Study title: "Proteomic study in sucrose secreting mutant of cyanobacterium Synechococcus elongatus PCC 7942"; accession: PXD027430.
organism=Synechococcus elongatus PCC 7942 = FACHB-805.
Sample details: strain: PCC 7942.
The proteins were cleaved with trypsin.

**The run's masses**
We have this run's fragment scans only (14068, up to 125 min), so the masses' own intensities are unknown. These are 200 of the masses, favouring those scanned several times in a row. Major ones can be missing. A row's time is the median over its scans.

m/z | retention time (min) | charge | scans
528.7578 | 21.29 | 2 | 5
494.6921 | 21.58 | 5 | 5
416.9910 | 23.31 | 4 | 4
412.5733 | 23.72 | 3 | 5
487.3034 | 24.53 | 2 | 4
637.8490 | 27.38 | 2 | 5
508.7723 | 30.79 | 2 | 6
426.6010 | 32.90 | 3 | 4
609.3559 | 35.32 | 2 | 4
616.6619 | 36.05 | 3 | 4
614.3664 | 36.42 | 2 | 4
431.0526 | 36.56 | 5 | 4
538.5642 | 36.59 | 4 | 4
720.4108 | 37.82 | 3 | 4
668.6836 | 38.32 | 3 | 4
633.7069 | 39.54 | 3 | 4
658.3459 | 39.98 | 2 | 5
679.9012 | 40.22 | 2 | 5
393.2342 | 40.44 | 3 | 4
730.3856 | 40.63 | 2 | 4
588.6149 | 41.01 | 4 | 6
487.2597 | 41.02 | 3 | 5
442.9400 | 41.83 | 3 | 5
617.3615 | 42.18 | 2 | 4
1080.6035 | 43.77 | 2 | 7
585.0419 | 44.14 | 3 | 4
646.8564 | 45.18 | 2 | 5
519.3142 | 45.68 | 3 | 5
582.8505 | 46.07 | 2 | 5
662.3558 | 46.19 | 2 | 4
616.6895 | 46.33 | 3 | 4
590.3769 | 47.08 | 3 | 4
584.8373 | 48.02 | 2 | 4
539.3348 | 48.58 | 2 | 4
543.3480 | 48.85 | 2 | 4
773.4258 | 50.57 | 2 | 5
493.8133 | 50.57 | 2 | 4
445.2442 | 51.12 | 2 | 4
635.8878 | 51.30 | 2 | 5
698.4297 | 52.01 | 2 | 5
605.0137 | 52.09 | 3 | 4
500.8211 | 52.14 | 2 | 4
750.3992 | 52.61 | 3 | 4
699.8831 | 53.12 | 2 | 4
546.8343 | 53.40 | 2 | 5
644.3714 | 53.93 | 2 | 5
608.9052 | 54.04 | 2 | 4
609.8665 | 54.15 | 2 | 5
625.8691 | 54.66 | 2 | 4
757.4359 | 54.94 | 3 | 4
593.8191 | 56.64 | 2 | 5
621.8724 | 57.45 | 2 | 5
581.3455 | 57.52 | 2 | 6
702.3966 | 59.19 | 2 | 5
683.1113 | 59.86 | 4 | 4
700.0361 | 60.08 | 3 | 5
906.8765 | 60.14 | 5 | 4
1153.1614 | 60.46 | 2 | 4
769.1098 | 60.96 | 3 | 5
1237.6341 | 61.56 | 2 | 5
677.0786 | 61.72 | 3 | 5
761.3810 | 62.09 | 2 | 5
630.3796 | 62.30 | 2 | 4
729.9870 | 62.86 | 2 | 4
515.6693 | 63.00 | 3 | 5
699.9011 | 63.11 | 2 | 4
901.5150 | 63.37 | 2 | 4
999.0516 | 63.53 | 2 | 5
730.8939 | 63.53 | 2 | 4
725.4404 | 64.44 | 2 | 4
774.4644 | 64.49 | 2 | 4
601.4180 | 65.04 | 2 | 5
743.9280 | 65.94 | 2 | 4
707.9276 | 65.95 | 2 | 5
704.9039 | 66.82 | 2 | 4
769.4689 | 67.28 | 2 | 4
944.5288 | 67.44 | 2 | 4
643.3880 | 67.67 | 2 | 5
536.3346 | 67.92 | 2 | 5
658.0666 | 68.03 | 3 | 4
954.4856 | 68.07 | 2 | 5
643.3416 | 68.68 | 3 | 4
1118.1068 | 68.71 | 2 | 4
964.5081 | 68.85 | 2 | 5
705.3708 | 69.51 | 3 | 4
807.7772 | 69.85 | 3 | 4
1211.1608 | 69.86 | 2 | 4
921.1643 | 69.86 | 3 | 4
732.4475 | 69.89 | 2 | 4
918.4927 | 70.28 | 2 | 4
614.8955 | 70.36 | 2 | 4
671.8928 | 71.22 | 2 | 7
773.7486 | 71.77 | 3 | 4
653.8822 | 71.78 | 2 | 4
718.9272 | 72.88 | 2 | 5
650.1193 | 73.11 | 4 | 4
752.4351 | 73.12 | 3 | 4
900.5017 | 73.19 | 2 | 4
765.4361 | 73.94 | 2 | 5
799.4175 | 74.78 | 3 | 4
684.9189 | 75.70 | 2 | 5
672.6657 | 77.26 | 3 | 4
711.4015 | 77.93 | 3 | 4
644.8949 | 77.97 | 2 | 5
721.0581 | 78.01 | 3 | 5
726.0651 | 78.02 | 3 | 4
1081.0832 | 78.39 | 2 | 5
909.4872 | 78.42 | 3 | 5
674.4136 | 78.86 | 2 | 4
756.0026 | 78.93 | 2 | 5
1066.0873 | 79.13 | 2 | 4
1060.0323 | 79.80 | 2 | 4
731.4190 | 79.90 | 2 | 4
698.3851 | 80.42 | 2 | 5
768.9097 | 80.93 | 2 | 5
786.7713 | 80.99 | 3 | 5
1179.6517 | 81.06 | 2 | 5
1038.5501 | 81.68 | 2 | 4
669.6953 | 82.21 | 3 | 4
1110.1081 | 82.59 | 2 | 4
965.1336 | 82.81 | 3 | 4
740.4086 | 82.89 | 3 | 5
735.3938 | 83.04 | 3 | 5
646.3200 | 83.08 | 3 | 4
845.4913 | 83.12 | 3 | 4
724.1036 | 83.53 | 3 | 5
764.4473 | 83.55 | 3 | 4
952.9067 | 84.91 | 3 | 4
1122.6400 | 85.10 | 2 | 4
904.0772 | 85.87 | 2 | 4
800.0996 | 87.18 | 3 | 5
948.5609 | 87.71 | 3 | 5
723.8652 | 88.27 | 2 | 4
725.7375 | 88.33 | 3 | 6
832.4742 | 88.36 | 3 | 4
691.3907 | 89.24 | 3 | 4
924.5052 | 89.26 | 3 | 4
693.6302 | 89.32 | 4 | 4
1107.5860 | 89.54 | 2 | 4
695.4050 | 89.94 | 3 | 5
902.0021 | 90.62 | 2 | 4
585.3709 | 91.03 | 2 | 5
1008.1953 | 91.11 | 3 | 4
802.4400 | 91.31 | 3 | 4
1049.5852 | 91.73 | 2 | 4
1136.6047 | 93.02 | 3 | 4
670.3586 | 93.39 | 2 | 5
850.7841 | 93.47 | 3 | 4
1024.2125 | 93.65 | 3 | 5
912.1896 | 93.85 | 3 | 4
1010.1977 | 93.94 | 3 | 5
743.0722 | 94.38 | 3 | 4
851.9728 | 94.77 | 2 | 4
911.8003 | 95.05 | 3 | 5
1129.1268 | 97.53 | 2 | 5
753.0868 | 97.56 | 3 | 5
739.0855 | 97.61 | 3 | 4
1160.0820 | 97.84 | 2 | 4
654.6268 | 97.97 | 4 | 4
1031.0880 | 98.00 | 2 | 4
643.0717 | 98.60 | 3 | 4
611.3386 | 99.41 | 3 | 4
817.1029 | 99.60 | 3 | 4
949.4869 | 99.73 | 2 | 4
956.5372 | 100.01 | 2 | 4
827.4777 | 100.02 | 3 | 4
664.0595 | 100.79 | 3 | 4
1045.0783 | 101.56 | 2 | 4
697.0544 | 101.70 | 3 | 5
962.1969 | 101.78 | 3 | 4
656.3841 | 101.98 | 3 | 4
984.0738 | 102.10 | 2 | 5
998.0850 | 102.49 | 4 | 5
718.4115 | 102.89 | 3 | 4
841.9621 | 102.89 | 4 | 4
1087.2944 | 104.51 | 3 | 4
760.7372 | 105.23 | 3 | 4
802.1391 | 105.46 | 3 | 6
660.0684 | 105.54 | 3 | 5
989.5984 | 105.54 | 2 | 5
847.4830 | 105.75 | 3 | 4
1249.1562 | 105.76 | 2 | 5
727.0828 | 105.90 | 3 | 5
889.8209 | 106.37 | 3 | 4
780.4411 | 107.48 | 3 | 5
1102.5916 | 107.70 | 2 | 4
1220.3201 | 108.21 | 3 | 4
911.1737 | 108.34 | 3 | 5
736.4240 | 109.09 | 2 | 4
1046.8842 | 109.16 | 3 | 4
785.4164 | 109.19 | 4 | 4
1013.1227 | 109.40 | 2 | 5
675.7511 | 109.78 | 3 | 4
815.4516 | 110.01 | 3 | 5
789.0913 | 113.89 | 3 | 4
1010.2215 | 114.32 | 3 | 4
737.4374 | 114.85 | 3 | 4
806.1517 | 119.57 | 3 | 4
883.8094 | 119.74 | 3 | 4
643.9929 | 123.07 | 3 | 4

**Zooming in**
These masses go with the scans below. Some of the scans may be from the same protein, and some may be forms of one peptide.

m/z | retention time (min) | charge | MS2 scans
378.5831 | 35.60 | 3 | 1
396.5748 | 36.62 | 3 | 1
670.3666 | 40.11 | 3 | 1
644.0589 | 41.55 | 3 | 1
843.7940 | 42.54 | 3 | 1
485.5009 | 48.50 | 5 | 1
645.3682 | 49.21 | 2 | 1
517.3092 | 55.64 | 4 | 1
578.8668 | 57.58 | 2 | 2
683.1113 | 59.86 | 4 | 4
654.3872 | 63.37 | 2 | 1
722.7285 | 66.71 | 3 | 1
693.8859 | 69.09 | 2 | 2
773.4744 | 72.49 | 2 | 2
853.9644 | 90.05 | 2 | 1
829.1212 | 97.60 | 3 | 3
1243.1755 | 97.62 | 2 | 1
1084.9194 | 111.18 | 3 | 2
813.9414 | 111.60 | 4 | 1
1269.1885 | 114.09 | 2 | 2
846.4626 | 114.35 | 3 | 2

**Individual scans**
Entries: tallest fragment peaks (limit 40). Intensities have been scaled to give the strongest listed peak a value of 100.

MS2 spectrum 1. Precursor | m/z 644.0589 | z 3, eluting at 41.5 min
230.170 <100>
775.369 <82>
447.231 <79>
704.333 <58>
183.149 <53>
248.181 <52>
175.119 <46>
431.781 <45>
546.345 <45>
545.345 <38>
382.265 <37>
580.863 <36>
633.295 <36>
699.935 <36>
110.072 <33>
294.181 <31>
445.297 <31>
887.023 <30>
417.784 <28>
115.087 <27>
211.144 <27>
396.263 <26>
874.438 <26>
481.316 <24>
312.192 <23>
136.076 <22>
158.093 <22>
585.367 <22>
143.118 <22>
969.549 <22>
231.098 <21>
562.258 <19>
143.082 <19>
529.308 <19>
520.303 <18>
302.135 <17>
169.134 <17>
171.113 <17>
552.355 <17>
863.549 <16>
Matches:
1. (+229.16)-K(+229.16)GFAVQAVRPVAAAS (prob. 90%)
From: Peptide deformylase (def, Q31NJ9)
Fragment matches:
- 969.549: y10
- 396.263: b3++
- 431.781: b4++
- 481.316: b5++
- 545.345: b6++
- 580.863: b7++
- 699.935: b9-NH3++
- 230.170: intact tag

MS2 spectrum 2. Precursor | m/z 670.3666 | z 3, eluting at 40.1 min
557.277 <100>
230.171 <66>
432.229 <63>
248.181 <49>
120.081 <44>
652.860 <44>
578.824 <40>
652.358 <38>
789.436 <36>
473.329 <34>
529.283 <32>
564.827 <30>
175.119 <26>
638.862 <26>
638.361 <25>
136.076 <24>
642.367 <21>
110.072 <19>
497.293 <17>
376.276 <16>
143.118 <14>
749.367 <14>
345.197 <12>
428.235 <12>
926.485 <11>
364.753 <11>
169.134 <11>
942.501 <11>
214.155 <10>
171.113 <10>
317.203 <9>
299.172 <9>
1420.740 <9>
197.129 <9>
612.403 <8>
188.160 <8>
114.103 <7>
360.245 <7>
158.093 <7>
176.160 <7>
Matches:
1. (+229.16)-SDPYGFQQEVRPK(+229.16) (prob. 99%)
From: 1,4-alpha-glucan branching enzyme GlgB (glgB, P16954)
Fragment matches:
- 376.276: y1
- 473.329: y2
- 364.753: y4++
- 789.436: y11++
- 317.203: b1
- 432.229: b2
- 529.283: b3
- 749.367: b5
- 612.403: y3-NH3
- 120.081: imm. F
- 136.076: imm. Y
- 230.171: intact tag

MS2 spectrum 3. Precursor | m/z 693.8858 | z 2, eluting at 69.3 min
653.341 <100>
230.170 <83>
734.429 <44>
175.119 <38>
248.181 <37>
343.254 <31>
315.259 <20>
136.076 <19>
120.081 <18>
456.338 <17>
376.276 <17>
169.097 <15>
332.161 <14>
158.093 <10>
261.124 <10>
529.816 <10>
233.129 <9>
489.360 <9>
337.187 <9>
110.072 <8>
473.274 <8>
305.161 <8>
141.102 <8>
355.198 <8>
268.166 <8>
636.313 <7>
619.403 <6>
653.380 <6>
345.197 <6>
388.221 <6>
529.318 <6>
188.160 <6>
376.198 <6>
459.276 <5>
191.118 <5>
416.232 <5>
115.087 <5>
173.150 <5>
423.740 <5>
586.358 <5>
Matches:
1. (+229.16)-IIYDPYAFR (prob. 99%)
From: 1,4-alpha-glucan branching enzyme GlgB (glgB, P16954)
Fragment matches:
- 175.119: y1
- 653.341: y5
- 343.254: b1
- 456.338: b2
- 619.403: b3
- 734.429: b4
- 158.093: y1-NH3
- 305.161: y2-NH3
- 376.198: y3-NH3
- 636.313: y5-NH3
- 315.259: a1
- 233.129: int PY-CO
- 261.124: int PY
- 332.161: int PYA
- 120.081: imm. F
- 136.076: imm. Y
- 230.170: intact tag

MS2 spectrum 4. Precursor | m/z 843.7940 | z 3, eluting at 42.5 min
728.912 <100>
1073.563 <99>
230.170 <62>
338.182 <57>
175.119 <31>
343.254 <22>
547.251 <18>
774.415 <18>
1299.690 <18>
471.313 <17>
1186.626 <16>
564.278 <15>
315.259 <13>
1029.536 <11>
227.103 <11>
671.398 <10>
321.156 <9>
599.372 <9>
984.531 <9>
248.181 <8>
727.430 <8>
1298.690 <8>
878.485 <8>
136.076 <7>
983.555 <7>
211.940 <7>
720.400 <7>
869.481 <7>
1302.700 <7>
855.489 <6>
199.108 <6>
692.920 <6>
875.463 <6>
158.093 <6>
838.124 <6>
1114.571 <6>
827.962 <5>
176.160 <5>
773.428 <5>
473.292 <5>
Matches:
1. (+229.16)-LQQQQEK(+229.16)DPTTPLPEYR (prob. 99%)
From: Phosphoenolpyruvate carboxylase (ppc, P06516)
Fragment matches:
- 175.119: y1
- 338.182: y2
- 564.278: y4
- 774.415: y6
- 875.463: y7
- 1073.563: y9
- 773.428: y11++
- 343.254: b1
- 471.313: b2
- 599.372: b3
- 727.430: b4
- 855.489: b5
- 984.531: b6
- 671.398: b7++
- 728.912: b8++
- 827.962: b10++
- 878.485: b11++
- 983.555: b13++
- 158.093: y1-NH3
- 321.156: y2-NH3
- 547.251: y4-NH3
- 720.400: b8-NH3++
- 869.481: b11-H2O++
- 315.259: a1
- 838.124: parent-NH3+++
- 199.108: int PT
- 227.103: int PE
- 473.292: int K(+229.16)D
- 136.076: imm. Y
- 230.170: intact tag

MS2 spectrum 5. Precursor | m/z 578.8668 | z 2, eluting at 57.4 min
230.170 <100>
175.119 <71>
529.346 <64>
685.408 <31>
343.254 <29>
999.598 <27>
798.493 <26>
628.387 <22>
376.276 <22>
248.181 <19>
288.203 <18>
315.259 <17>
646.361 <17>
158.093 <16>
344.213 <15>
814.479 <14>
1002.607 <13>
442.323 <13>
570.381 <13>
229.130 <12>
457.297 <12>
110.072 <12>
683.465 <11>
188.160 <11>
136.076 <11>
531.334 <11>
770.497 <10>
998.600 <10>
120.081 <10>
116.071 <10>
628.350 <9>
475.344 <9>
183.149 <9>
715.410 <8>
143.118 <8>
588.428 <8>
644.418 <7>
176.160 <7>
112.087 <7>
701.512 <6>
Matches:
1. (+229.16)-LVADGLLAR (prob. 99%)
From: Peptide deformylase (def, Q31NJ9)
Fragment matches:
- 175.119: y1
- 529.346: y5
- 715.410: y7
- 814.479: y8
- 343.254: b1
- 442.323: b2
- 628.387: b4
- 685.408: b5
- 798.493: b6
- 158.093: y1-NH3
- 229.130: y2-NH3
- 315.259: a1
- 770.497: a6
- 112.087: imm. R-NH3
- 230.170: intact tag

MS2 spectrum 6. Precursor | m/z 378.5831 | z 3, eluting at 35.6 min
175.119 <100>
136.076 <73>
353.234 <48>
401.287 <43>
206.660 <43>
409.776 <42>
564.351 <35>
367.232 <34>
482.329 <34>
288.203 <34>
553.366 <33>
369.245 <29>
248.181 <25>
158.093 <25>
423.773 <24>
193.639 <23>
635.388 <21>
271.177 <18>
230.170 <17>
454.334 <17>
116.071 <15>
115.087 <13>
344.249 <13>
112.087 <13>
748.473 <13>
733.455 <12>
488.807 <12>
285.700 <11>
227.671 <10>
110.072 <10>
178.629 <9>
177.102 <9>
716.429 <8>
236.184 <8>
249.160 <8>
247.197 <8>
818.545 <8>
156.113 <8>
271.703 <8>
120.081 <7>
Matches:
1. (+229.16)-RIAYLLR (prob. 99%)
From: Phosphoenolpyruvate carboxylase (ppc, P06516)
Fragment matches:
- 175.119: y1
- 288.203: y2
- 401.287: y3
- 564.351: y4
- 635.388: y5
- 748.473: y6
- 193.639: b1++
- 285.700: b3++
- 733.455: b4
- 367.232: b4++
- 423.773: b5++
- 158.093: y1-NH3
- 271.177: y2-NH3
- 482.329: b2-NH3
- 553.366: b3-NH3
- 716.429: b4-NH3
- 112.087: imm. R-NH3
- 136.076: imm. Y
- 230.170: intact tag

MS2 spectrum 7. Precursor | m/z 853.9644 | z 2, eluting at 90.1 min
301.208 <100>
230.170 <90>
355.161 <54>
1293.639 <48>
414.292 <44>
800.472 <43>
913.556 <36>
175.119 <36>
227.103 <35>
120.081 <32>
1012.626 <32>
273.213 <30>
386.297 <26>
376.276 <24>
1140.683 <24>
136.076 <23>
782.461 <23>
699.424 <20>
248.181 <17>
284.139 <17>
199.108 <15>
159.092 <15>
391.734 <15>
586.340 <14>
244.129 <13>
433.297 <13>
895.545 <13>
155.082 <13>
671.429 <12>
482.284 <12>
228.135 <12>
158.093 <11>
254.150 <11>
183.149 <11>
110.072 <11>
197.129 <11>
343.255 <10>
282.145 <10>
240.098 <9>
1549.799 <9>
Matches:
1. (+229.16)-AIPWVFSWTQSR (prob. 90%)
From: Phosphoenolpyruvate carboxylase (ppc, P06516)
Fragment matches:
- 175.119: y1
- 1293.639: y10
- 301.208: b1
- 414.292: b2
- 158.093: y1-NH3
- 273.213: a1
- 386.297: a2
- 120.081: imm. F
- 159.092: imm. W
- 230.170: intact tag

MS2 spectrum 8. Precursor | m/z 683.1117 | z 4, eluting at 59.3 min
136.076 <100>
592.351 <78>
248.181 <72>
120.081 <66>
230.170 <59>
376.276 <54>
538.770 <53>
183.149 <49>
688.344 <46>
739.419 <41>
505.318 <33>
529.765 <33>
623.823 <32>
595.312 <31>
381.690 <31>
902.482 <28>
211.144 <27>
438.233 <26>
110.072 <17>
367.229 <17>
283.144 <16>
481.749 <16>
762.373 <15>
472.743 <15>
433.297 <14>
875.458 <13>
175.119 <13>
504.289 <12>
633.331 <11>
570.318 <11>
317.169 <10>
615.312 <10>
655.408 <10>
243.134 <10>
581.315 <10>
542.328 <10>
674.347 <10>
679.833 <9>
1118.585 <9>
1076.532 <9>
Matches:
1. (+229.16)-GGSVGRGGGPAYEAILAQPGRTTDGR (prob. 60%)
From: Phosphoenolpyruvate carboxylase (ppc, P06516), if the peptide is right
Fragment matches:
- 175.119: y1
- 762.373: y7
- 381.690: y7++
- 529.765: y10++
- 688.344: y6-NH3
- 136.076: imm. Y
- 230.170: intact tag

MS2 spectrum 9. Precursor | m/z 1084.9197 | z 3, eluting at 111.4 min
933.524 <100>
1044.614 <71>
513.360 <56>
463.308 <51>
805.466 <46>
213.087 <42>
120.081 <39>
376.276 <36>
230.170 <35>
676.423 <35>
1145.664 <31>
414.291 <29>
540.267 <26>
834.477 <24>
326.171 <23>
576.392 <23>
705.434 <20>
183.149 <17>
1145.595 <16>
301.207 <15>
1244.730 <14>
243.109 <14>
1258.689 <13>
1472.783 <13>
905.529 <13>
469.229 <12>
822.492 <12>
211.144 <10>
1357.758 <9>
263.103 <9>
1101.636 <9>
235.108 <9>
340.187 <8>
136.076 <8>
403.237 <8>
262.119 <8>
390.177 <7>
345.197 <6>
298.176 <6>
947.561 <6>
Matches:
1. (+229.16)-ALVYEQPDLVDFFNQVTPIEEISK(+229.16) (prob. 99%)
From: Phosphoenolpyruvate carboxylase (ppc, P06516)
Fragment matches:
- 376.276: y1
- 463.308: y2
- 576.392: y3
- 705.434: y4
- 834.477: y5
- 947.561: y6
- 1044.614: y7
- 1145.664: y8
- 1244.730: y9
- 301.207: b1
- 414.291: b2
- 513.360: b3
- 676.423: b4
- 805.466: b5
- 933.524: b6
- 1145.595: b8
- 1258.689: b9
- 1357.758: b10
- 1472.783: b11
- 905.529: a6
- 183.149: int PI-CO
- 211.144: int PI
- 213.087: int PD
- 235.108: int DF-CO
- 243.109: int NQ
- 262.119: int FN
- 263.103: int DF
- 298.176: int VTP
- 326.171: int PDL
- 340.187: int PIE
- 390.177: int FNQ
- 469.229: int PIEE
- 540.267: int PDLVD
- 120.081: imm. F
- 136.076: imm. Y
- 230.170: intact tag

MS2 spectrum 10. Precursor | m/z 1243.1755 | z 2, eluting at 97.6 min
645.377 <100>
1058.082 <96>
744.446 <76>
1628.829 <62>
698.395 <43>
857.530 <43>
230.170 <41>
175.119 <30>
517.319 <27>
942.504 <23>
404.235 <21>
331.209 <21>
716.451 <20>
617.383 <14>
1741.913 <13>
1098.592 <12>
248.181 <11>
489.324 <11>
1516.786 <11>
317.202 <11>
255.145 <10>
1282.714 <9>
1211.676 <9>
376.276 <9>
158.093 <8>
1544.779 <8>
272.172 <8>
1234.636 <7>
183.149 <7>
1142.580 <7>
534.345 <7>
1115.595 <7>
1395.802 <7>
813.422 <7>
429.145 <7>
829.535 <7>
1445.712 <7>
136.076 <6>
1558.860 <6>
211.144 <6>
Matches:
1. (+229.16)-SSLQVIPLFETVEDLQNAPR (prob. 99%)
From: Phosphoenolpyruvate carboxylase (ppc, P06516)
Fragment matches:
- 175.119: y1
- 272.172: y2
- 698.395: y6
- 813.422: y7
- 1142.580: y10
- 1628.829: y14
- 1741.913: y15
- 317.202: b1
- 404.235: b2
- 517.319: b3
- 645.377: b4
- 744.446: b5
- 857.530: b6
- 158.093: y1-NH3
- 255.145: y2-NH3
- 489.324: a3
- 617.383: a4
- 716.451: a5
- 829.535: a6
- 183.149: int IP-CO
- 211.144: int IP
- 230.170: intact tag

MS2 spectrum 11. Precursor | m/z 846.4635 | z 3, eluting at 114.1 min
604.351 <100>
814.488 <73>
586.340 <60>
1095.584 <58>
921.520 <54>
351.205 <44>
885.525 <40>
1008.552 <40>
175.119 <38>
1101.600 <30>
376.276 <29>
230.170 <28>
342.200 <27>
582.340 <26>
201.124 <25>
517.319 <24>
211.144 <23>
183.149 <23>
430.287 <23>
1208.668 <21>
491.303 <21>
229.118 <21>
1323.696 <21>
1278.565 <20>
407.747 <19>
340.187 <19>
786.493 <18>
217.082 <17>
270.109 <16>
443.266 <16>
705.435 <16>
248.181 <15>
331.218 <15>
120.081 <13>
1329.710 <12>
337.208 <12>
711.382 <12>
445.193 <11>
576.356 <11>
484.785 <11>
Matches:
1. (+229.16)-TVSSPLATDLDLSSPLEFFLR (prob. 99%)
From: Phosphoenolpyruvate carboxylase (ppc, P06516)
Fragment matches:
- 175.119: y1
- 582.340: y4
- 711.382: y5
- 921.520: y7
- 1008.552: y8
- 1095.584: y9
- 1208.668: y10
- 1323.696: y11
- 331.218: b1
- 430.287: b2
- 517.319: b3
- 604.351: b4
- 814.488: b6
- 885.525: b7
- 1101.600: b9
- 1329.710: b11
- 586.340: b4-H2O
- 576.356: a4
- 786.493: a6
- 183.149: int PL-CO
- 201.124: int LS
- 211.144: int PL
- 217.082: int TD
- 229.118: int DL
- 340.187: int PLE
- 342.200: int LDL
- 445.193: int TDLD
- 120.081: imm. F
- 230.170: intact tag

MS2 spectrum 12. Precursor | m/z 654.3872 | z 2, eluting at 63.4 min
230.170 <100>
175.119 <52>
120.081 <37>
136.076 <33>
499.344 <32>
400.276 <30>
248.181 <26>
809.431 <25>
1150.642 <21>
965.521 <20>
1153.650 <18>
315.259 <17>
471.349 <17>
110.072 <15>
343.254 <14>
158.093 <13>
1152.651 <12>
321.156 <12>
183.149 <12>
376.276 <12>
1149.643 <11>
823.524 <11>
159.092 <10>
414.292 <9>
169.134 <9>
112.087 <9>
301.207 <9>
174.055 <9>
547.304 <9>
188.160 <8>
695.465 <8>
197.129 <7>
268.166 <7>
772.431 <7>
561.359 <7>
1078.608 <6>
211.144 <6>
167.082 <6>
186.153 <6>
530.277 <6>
Matches:
1. (+229.16)-IGVPVAGFYR (prob. 99%)
From: 1,4-alpha-glucan branching enzyme GlgB (glgB, P16954)
Fragment matches:
- 175.119: y1
- 809.431: y7
- 965.521: y9
- 343.254: b1
- 400.276: b2
- 499.344: b3
- 695.465: b5
- 823.524: b7
- 158.093: y1-NH3
- 321.156: y2-NH3
- 315.259: a1
- 471.349: a3
- 169.134: int VP-CO
- 197.129: int VP
- 268.166: int PVA
- 112.087: imm. R-NH3
- 120.081: imm. F
- 136.076: imm. Y
- 230.170: intact tag

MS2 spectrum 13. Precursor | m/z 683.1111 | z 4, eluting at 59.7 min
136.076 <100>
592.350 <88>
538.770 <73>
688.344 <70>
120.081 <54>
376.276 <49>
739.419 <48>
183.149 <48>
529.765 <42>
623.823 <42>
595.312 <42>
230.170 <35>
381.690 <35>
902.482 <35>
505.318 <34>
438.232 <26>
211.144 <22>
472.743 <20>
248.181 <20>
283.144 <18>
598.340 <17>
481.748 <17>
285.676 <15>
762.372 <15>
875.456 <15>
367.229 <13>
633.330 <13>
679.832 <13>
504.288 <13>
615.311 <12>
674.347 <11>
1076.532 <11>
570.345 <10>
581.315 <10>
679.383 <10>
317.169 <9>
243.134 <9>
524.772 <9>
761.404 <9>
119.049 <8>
Matches:
1. (+229.16)-GGSVGRGGGPAYEAILAQPGRTTDGR (prob. 60%)
From: Phosphoenolpyruvate carboxylase (ppc, P06516), if the peptide is right
Fragment matches:
- 762.372: y7
- 381.690: y7++
- 529.765: y10++
- 761.404: b22+++
- 688.344: y6-NH3
- 136.076: imm. Y
- 230.170: intact tag

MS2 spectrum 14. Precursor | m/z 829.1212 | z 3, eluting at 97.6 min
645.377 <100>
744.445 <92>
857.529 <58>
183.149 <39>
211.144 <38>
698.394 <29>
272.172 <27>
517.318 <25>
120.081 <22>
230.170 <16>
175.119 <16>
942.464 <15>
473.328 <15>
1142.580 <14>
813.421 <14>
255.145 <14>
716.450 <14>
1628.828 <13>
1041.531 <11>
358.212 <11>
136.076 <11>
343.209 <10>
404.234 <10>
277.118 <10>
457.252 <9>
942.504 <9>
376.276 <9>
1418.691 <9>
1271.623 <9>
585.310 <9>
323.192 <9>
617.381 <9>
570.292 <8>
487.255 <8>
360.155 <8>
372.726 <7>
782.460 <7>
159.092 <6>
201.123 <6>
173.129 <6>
Same neutral mass as scan 10, in a different charge state and at about the same time. Shared peaks include that scan's b5, b6, y1, y2, y6, y7, y10 and y14.
Matches:
1. (+229.16)-SSLQVIPLFETVEDLQNAPR (prob. 99%)
From: Phosphoenolpyruvate carboxylase (ppc, P06516)
Fragment matches:
- 175.119: y1
- 272.172: y2
- 343.209: y3
- 457.252: y4
- 585.310: y5
- 698.394: y6
- 813.421: y7
- 942.464: y8
- 1041.531: y9
- 1142.580: y10
- 1271.623: y11
- 1418.691: y12
- 1628.828: y14
- 404.234: b2
- 517.318: b3
- 645.377: b4
- 744.445: b5
- 857.529: b6
- 255.145: y2-NH3
- 617.381: a4
- 716.450: a5
- 173.129: int SL-CO
- 183.149: int IP-CO
- 201.123: int SL
- 211.144: int IP
- 277.118: int FE
- 358.212: int PLF
- 487.255: int PLFE
- 120.081: imm. F
- 230.170: intact tag

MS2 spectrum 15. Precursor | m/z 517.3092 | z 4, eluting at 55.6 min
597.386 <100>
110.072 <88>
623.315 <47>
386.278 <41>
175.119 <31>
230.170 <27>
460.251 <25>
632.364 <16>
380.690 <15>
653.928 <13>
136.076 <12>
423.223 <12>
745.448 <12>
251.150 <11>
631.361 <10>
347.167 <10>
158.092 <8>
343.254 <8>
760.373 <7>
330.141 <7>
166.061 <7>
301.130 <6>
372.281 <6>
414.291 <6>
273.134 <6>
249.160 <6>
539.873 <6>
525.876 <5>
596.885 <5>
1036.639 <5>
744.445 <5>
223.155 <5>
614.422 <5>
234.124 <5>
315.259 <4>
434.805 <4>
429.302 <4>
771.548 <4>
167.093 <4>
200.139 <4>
Matches:
1. (+229.16)-LAK(+229.16)PPLDLHYLGDR (prob. 99%)
From: Peptide deformylase (def, Q31NJ9)
Fragment matches:
- 175.119: y1
- 347.167: y3
- 460.251: y4
- 623.315: y5
- 760.373: y6
- 380.690: y6++
- 343.254: b1
- 414.291: b2
- 771.548: b3
- 386.278: b3++
- 434.805: b4++
- 539.873: b6++
- 597.386: b7++
- 653.928: b8++
- 158.092: y1-NH3
- 330.141: y3-NH3
- 315.259: a1
- 223.155: int LH-CO
- 251.150: int LH
- 273.134: int HY-CO
- 301.130: int HY
- 423.223: int PPLD
- 429.302: int AK(+229.16)
- 110.072: imm. H
- 136.076: imm. Y
- 230.170: intact tag

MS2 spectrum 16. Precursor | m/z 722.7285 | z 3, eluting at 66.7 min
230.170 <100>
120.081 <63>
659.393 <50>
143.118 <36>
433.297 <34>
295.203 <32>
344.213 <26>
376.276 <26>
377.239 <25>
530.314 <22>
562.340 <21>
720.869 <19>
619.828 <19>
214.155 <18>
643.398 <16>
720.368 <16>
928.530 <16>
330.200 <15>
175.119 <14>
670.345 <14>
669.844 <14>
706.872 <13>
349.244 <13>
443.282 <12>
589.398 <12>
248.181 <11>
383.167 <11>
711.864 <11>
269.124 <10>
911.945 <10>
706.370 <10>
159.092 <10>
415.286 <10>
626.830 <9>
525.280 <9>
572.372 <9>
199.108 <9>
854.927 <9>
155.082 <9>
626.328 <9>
Matches:
1. (+229.16)-NVSILGDFNSWDGRK(+229.16) (prob. 95%)
From: 1,4-alpha-glucan branching enzyme GlgB (glgB, P16954)
Fragment matches:
- 376.276: y1
- 589.398: y3
- 295.203: y3++
- 619.828: y8++
- 344.213: b1
- 443.282: b2
- 530.314: b3
- 643.398: b4
- 928.530: b7
- 572.372: y3-NH3
- 415.286: a2
- 120.081: imm. F
- 159.092: imm. W
- 230.170: intact tag

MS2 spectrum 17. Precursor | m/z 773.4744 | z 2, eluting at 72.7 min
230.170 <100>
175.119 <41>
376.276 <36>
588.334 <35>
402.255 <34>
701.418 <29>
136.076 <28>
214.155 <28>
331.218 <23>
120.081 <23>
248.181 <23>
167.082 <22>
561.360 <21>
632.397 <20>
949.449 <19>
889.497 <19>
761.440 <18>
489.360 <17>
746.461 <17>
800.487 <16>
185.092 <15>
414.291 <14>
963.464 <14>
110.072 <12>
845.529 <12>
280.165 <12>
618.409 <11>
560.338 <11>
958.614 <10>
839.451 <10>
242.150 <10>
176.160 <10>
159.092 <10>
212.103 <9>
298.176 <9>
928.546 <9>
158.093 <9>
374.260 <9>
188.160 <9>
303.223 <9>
Matches:
1. (+229.16)-TAWLVQELK(+229.16) (prob. 99%)
From: Phosphoenolpyruvate carboxylase (ppc, P06516)
Fragment matches:
- 376.276: y1
- 489.360: y2
- 618.409: y3
- 746.461: y4
- 845.529: y5
- 958.614: y6
- 331.218: b1
- 402.255: b2
- 588.334: b3
- 701.418: b4
- 800.487: b5
- 928.546: b6
- 303.223: a1
- 374.260: a2
- 560.338: a3
- 159.092: imm. W
- 230.170: intact tag
Probably co-isolated: (+229.16)-ALFAEQPSLIAPGGNAYTNR/3 at m/z 773.75, with y1 175.119, b2 414.291, b3 561.360, b4 632.397, b5 761.440, b6 889.497, y9 949.449

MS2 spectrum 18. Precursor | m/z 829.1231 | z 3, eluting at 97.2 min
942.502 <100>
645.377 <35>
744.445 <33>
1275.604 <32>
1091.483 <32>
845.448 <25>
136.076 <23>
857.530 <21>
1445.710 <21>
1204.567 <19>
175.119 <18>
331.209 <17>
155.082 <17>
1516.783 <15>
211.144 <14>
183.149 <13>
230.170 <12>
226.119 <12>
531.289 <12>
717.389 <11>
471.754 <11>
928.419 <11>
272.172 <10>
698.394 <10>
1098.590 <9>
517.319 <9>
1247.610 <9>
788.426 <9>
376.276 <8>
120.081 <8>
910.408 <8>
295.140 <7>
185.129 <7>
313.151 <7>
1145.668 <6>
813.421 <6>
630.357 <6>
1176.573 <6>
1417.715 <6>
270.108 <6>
The same precursor as scan 14 and at about the same time. Recurring here: scan 14's b3, b4, b5, b6, y1, y2, y6 and y7.
Matches:
1. (+229.16)-SSLQVIPLFETVEDLQNAPR (prob. 90%)
From: Phosphoenolpyruvate carboxylase (ppc, P06516)
Fragment matches:
- 175.119: y1
- 272.172: y2
- 698.394: y6
- 813.421: y7
- 517.319: b3
- 645.377: b4
- 744.445: b5
- 857.530: b6
- 120.081: imm. F
- 230.170: intact tag

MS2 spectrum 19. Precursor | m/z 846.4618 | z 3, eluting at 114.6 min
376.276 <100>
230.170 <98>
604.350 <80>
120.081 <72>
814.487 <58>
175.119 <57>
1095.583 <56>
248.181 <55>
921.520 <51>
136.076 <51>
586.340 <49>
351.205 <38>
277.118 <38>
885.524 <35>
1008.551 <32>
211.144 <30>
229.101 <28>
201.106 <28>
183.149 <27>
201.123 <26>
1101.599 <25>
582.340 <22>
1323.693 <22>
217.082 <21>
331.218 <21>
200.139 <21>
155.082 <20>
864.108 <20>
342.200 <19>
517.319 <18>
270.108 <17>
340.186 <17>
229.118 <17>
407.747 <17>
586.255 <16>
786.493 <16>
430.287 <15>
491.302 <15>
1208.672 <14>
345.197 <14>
Same precursor as scan 11 and at about the same time. Recurring here: that scan's b9, y1, y4, y7, y8, y9, y10 and y11.
Matches:
1. (+229.16)-TVSSPLATDLDLSSPLEFFLR (prob. 99%)
From: Phosphoenolpyruvate carboxylase (ppc, P06516)
Fragment matches:
- 175.119: y1
- 582.340: y4
- 921.520: y7
- 1008.551: y8
- 1095.583: y9
- 1208.672: y10
- 1323.693: y11
- 331.218: b1
- 430.287: b2
- 517.319: b3
- 604.350: b4
- 814.487: b6
- 885.524: b7
- 1101.599: b9
- 586.340: b4-H2O
- 786.493: a6
- 183.149: int PL-CO
- 201.123: int LS
- 211.144: int PL
- 217.082: int TD
- 229.118: int DL
- 277.118: int EF
- 340.186: int PLE
- 342.200: int LDL
- 120.081: imm. F
- 230.170: intact tag

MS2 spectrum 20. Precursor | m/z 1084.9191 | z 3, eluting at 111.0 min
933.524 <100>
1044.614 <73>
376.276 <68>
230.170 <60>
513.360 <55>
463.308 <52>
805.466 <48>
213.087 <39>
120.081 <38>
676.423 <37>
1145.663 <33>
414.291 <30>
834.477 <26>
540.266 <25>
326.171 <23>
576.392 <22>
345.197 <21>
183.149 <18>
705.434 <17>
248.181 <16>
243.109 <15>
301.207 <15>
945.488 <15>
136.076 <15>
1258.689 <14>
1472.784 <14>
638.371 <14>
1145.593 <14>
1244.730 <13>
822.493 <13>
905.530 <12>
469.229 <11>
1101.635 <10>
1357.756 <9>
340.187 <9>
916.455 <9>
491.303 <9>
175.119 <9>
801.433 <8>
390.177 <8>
The same precursor as scan 9 and at about the same time. Recurring here: scan 9's y1, y2, y3, y4, y5, y7, y8 and y9.
Matches:
1. (+229.16)-ALVYEQPDLVDFFNQVTPIEEISK(+229.16) (prob. 99%)
From: Phosphoenolpyruvate carboxylase (ppc, P06516)
Fragment matches:
- 376.276: y1
- 463.308: y2
- 576.392: y3
- 705.434: y4
- 834.477: y5
- 1044.614: y7
- 1145.663: y8
- 1244.730: y9
- 301.207: b1
- 414.291: b2
- 513.360: b3
- 676.423: b4
- 805.466: b5
- 933.524: b6
- 1258.689: b9
- 1357.756: b10
- 1472.784: b11
- 905.530: a6
- 213.087: int PD
- 243.109: int NQ
- 326.171: int PDL
- 340.187: int PIE
- 390.177: int FNQ
- 469.229: int PIEE
- 540.266: int PDLVD
- 120.081: imm. F
- 136.076: imm. Y
- 230.170: intact tag

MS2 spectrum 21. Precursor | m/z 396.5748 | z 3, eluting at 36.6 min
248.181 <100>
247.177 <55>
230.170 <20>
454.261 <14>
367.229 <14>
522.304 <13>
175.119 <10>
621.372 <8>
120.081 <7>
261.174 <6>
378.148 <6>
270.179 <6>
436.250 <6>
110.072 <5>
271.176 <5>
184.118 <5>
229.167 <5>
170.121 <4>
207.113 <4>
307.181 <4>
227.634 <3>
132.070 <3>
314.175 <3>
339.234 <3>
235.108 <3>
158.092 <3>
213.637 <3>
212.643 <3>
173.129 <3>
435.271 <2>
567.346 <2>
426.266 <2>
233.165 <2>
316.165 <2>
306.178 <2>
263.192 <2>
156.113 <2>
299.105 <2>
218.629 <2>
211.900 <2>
Matches:
1. (+229.16)-HSIVSFIR (prob. 99%)
From: 1,4-alpha-glucan branching enzyme GlgB (glgB, P16954)
Fragment matches:
- 175.119: y1
- 435.271: y3
- 522.304: y4
- 621.372: y5
- 367.229: b1
- 184.118: b1++
- 454.261: b2
- 227.634: b2++
- 567.346: b3
- 158.092: y1-NH3
- 271.176: y2-NH3
- 436.250: b2-H2O
- 218.629: b2-H2O++
- 339.234: a1
- 426.266: a2
- 110.072: imm. H
- 120.081: imm. F
- 230.170: intact tag

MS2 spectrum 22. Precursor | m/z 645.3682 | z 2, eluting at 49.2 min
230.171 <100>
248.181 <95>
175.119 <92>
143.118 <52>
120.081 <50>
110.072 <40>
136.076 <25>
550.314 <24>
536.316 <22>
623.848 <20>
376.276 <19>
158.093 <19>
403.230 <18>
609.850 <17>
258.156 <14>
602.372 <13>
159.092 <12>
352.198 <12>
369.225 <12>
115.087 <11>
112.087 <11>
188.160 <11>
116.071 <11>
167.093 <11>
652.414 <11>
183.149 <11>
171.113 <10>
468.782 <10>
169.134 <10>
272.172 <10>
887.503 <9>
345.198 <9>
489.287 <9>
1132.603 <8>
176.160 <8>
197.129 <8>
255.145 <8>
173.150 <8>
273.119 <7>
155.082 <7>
Matches:
1. (+229.16)-TASIVADLDR (prob. 90%)
From: 1,4-alpha-glucan branching enzyme GlgB (glgB, P16954)
Fragment matches:
- 175.119: y1
- 403.230: y3
- 489.287: b3
- 602.372: b4
- 887.503: b7
- 158.093: y1-NH3
- 273.119: y2-NH3
- 112.087: imm. R-NH3
- 230.171: intact tag

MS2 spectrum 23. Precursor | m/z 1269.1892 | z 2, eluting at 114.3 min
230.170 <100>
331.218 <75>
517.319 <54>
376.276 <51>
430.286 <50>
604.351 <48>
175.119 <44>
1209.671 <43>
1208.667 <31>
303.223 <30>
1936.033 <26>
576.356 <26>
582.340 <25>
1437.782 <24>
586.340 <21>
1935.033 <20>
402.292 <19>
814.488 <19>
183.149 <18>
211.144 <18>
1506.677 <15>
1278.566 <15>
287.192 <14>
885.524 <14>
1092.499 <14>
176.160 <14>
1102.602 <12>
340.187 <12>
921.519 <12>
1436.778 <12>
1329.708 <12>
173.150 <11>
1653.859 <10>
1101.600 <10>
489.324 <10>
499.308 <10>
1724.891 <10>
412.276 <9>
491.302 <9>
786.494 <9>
Same neutral mass as scan 19, in a different charge state and at about the same time. Shared peaks include that scan's b4, b6, b7, b9, y1, y4, y7 and y10.
Matches:
1. (+229.16)-TVSSPLATDLDLSSPLEFFLR (prob. 99%)
From: Phosphoenolpyruvate carboxylase (ppc, P06516)
Fragment matches:
- 175.119: y1
- 582.340: y4
- 921.519: y7
- 1208.667: y10
- 1436.778: y12
- 331.218: b1
- 430.286: b2
- 517.319: b3
- 604.351: b4
- 814.488: b6
- 885.524: b7
- 1101.600: b9
- 1329.708: b11
- 412.276: b2-H2O
- 499.308: b3-H2O
- 586.340: b4-H2O
- 303.223: a1
- 402.292: a2
- 489.324: a3
- 576.356: a4
- 786.494: a6
- 183.149: int PL-CO
- 211.144: int PL
- 340.187: int PLE
- 230.170: intact tag
- 1102.602: b9 iso1
- 1209.671: y10 iso1

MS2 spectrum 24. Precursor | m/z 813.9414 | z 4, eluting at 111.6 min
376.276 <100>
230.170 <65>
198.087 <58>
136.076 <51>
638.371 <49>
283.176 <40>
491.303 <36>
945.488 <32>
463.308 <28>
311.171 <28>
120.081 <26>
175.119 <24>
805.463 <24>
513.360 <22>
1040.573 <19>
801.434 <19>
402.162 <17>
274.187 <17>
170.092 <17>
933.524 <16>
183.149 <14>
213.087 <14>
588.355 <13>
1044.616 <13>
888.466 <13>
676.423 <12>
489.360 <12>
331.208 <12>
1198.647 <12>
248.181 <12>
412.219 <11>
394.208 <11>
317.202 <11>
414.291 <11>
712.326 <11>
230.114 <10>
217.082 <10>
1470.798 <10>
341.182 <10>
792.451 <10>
Same neutral mass as scan 9, at another charge and at about the same time. Shared peaks include scan 9's b2, b3, b4, b5, b6, y1, y2 and y7.
Matches:
1. (+229.16)-ALVYEQPDLVDFFNQVTPIEEISK(+229.16) (prob. 90%)
From: Phosphoenolpyruvate carboxylase (ppc, P06516)
Fragment matches:
- 376.276: y1
- 463.308: y2
- 1044.616: y7
- 414.291: b2
- 513.360: b3
- 676.423: b4
- 805.463: b5
- 933.524: b6
- 120.081: imm. F
- 136.076: imm. Y
- 230.170: intact tag

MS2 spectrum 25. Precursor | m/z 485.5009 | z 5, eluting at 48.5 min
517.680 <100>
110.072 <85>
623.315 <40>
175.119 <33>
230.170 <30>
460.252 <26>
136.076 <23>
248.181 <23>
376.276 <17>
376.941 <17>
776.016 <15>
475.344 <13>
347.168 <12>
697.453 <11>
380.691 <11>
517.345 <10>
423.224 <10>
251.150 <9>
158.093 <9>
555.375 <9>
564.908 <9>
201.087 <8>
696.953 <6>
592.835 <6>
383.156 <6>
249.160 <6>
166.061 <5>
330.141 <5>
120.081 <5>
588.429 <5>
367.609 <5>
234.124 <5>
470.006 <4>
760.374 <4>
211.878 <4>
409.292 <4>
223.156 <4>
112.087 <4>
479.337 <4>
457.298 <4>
Relative to scan 15, this peptide measures about 357.26 Da heavier. Recurring here: scan 15's y1, y3, y4, y5, y6 and y6++. Shifted by that mass, divided by the ion's charge: scan 15's b3++ to 564.908 (b4++ here), b7++ to 776.016 (b8++ here).
Matches:
1. (+229.16)-K(+229.16)LAK(+229.16)PPLDLHYLGDR (prob. 99%)
From: Peptide deformylase (def, Q31NJ9)
Fragment matches:
- 175.119: y1
- 347.168: y3
- 460.252: y4
- 623.315: y5
- 760.374: y6
- 380.691: y6++
- 564.908: b4++
- 376.941: b4+++
- 409.292: b5+++
- 479.337: b7+++
- 776.016: b8++
- 517.680: b8+++
- 555.375: b9+++
- 158.093: y1-NH3
- 330.141: y3-NH3
- 223.156: int LH-CO
- 251.150: int LH
- 423.224: int PPLD
- 110.072: imm. H
- 112.087: imm. R-NH3
- 136.076: imm. Y
- 230.170: intact tag

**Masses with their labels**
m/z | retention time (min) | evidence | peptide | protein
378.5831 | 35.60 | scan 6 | (+229.16)-RIAYLLR | ppc
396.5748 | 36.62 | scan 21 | (+229.16)-HSIVSFIR | glgB
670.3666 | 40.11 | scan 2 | (+229.16)-SDPYGFQQEVRPK(+229.16) | glgB
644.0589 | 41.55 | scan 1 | (+229.16)-K(+229.16)GFAVQAVRPVAAAS | def
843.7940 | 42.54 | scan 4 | (+229.16)-LQQQQEK(+229.16)DPTTPLPEYR | ppc
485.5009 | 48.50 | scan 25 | (+229.16)-K(+229.16)LAK(+229.16)PPLDLHYLGDR | def
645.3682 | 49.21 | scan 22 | (+229.16)-TASIVADLDR | glgB
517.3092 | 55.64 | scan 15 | (+229.16)-LAK(+229.16)PPLDLHYLGDR | def
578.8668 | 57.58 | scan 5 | (+229.16)-LVADGLLAR | def
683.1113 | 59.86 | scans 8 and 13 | (+229.16)-GGSVGRGGGPAYEAILAQPGRTTDGR (uncertain) | ppc, if the peptide is right
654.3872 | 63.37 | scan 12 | (+229.16)-IGVPVAGFYR | glgB
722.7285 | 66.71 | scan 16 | (+229.16)-NVSILGDFNSWDGRK(+229.16) | glgB
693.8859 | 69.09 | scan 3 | (+229.16)-IIYDPYAFR | glgB
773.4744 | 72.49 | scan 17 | (+229.16)-TAWLVQELK(+229.16) | ppc
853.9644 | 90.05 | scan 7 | (+229.16)-AIPWVFSWTQSR | ppc
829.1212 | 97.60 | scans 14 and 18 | (+229.16)-SSLQVIPLFETVEDLQNAPR | ppc
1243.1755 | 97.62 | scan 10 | (+229.16)-SSLQVIPLFETVEDLQNAPR | ppc
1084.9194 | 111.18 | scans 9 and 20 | (+229.16)-ALVYEQPDLVDFFNQVTPIEEISK(+229.16) | ppc
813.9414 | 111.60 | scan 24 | (+229.16)-ALVYEQPDLVDFFNQVTPIEEISK(+229.16) | ppc
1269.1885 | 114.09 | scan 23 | (+229.16)-TVSSPLATDLDLSSPLEFFLR | ppc
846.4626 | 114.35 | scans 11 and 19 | (+229.16)-TVSSPLATDLDLSSPLEFFLR | ppc

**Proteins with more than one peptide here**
- Scans 1, 5, 15 and 25: 4 peptides of Peptide deformylase (def, Q31NJ9). These scans cover residues 13-27, 139-147 and 178-192 of its 192 residues.
- Scans 2, 3, 12, 16, 21 and 22: 6 peptides of 1,4-alpha-glucan branching enzyme GlgB (glgB, P16954). These scans cover residues 103-111, 159-173, 212-234, 669-676 and 701-710 of its 774 residues.
- Scans 4, 6, 7, 9, 10, 11, 14, 17, 18, 19, 20, 23 and 24: 7 peptides of Phosphoenolpyruvate carboxylase (ppc, P06516). These scans cover residues 60-80, 261-267, 465-481, 566-574, 646-665, 824-847 and 869-880 of its 1053 residues. Scans 8 and 13 may belong here too.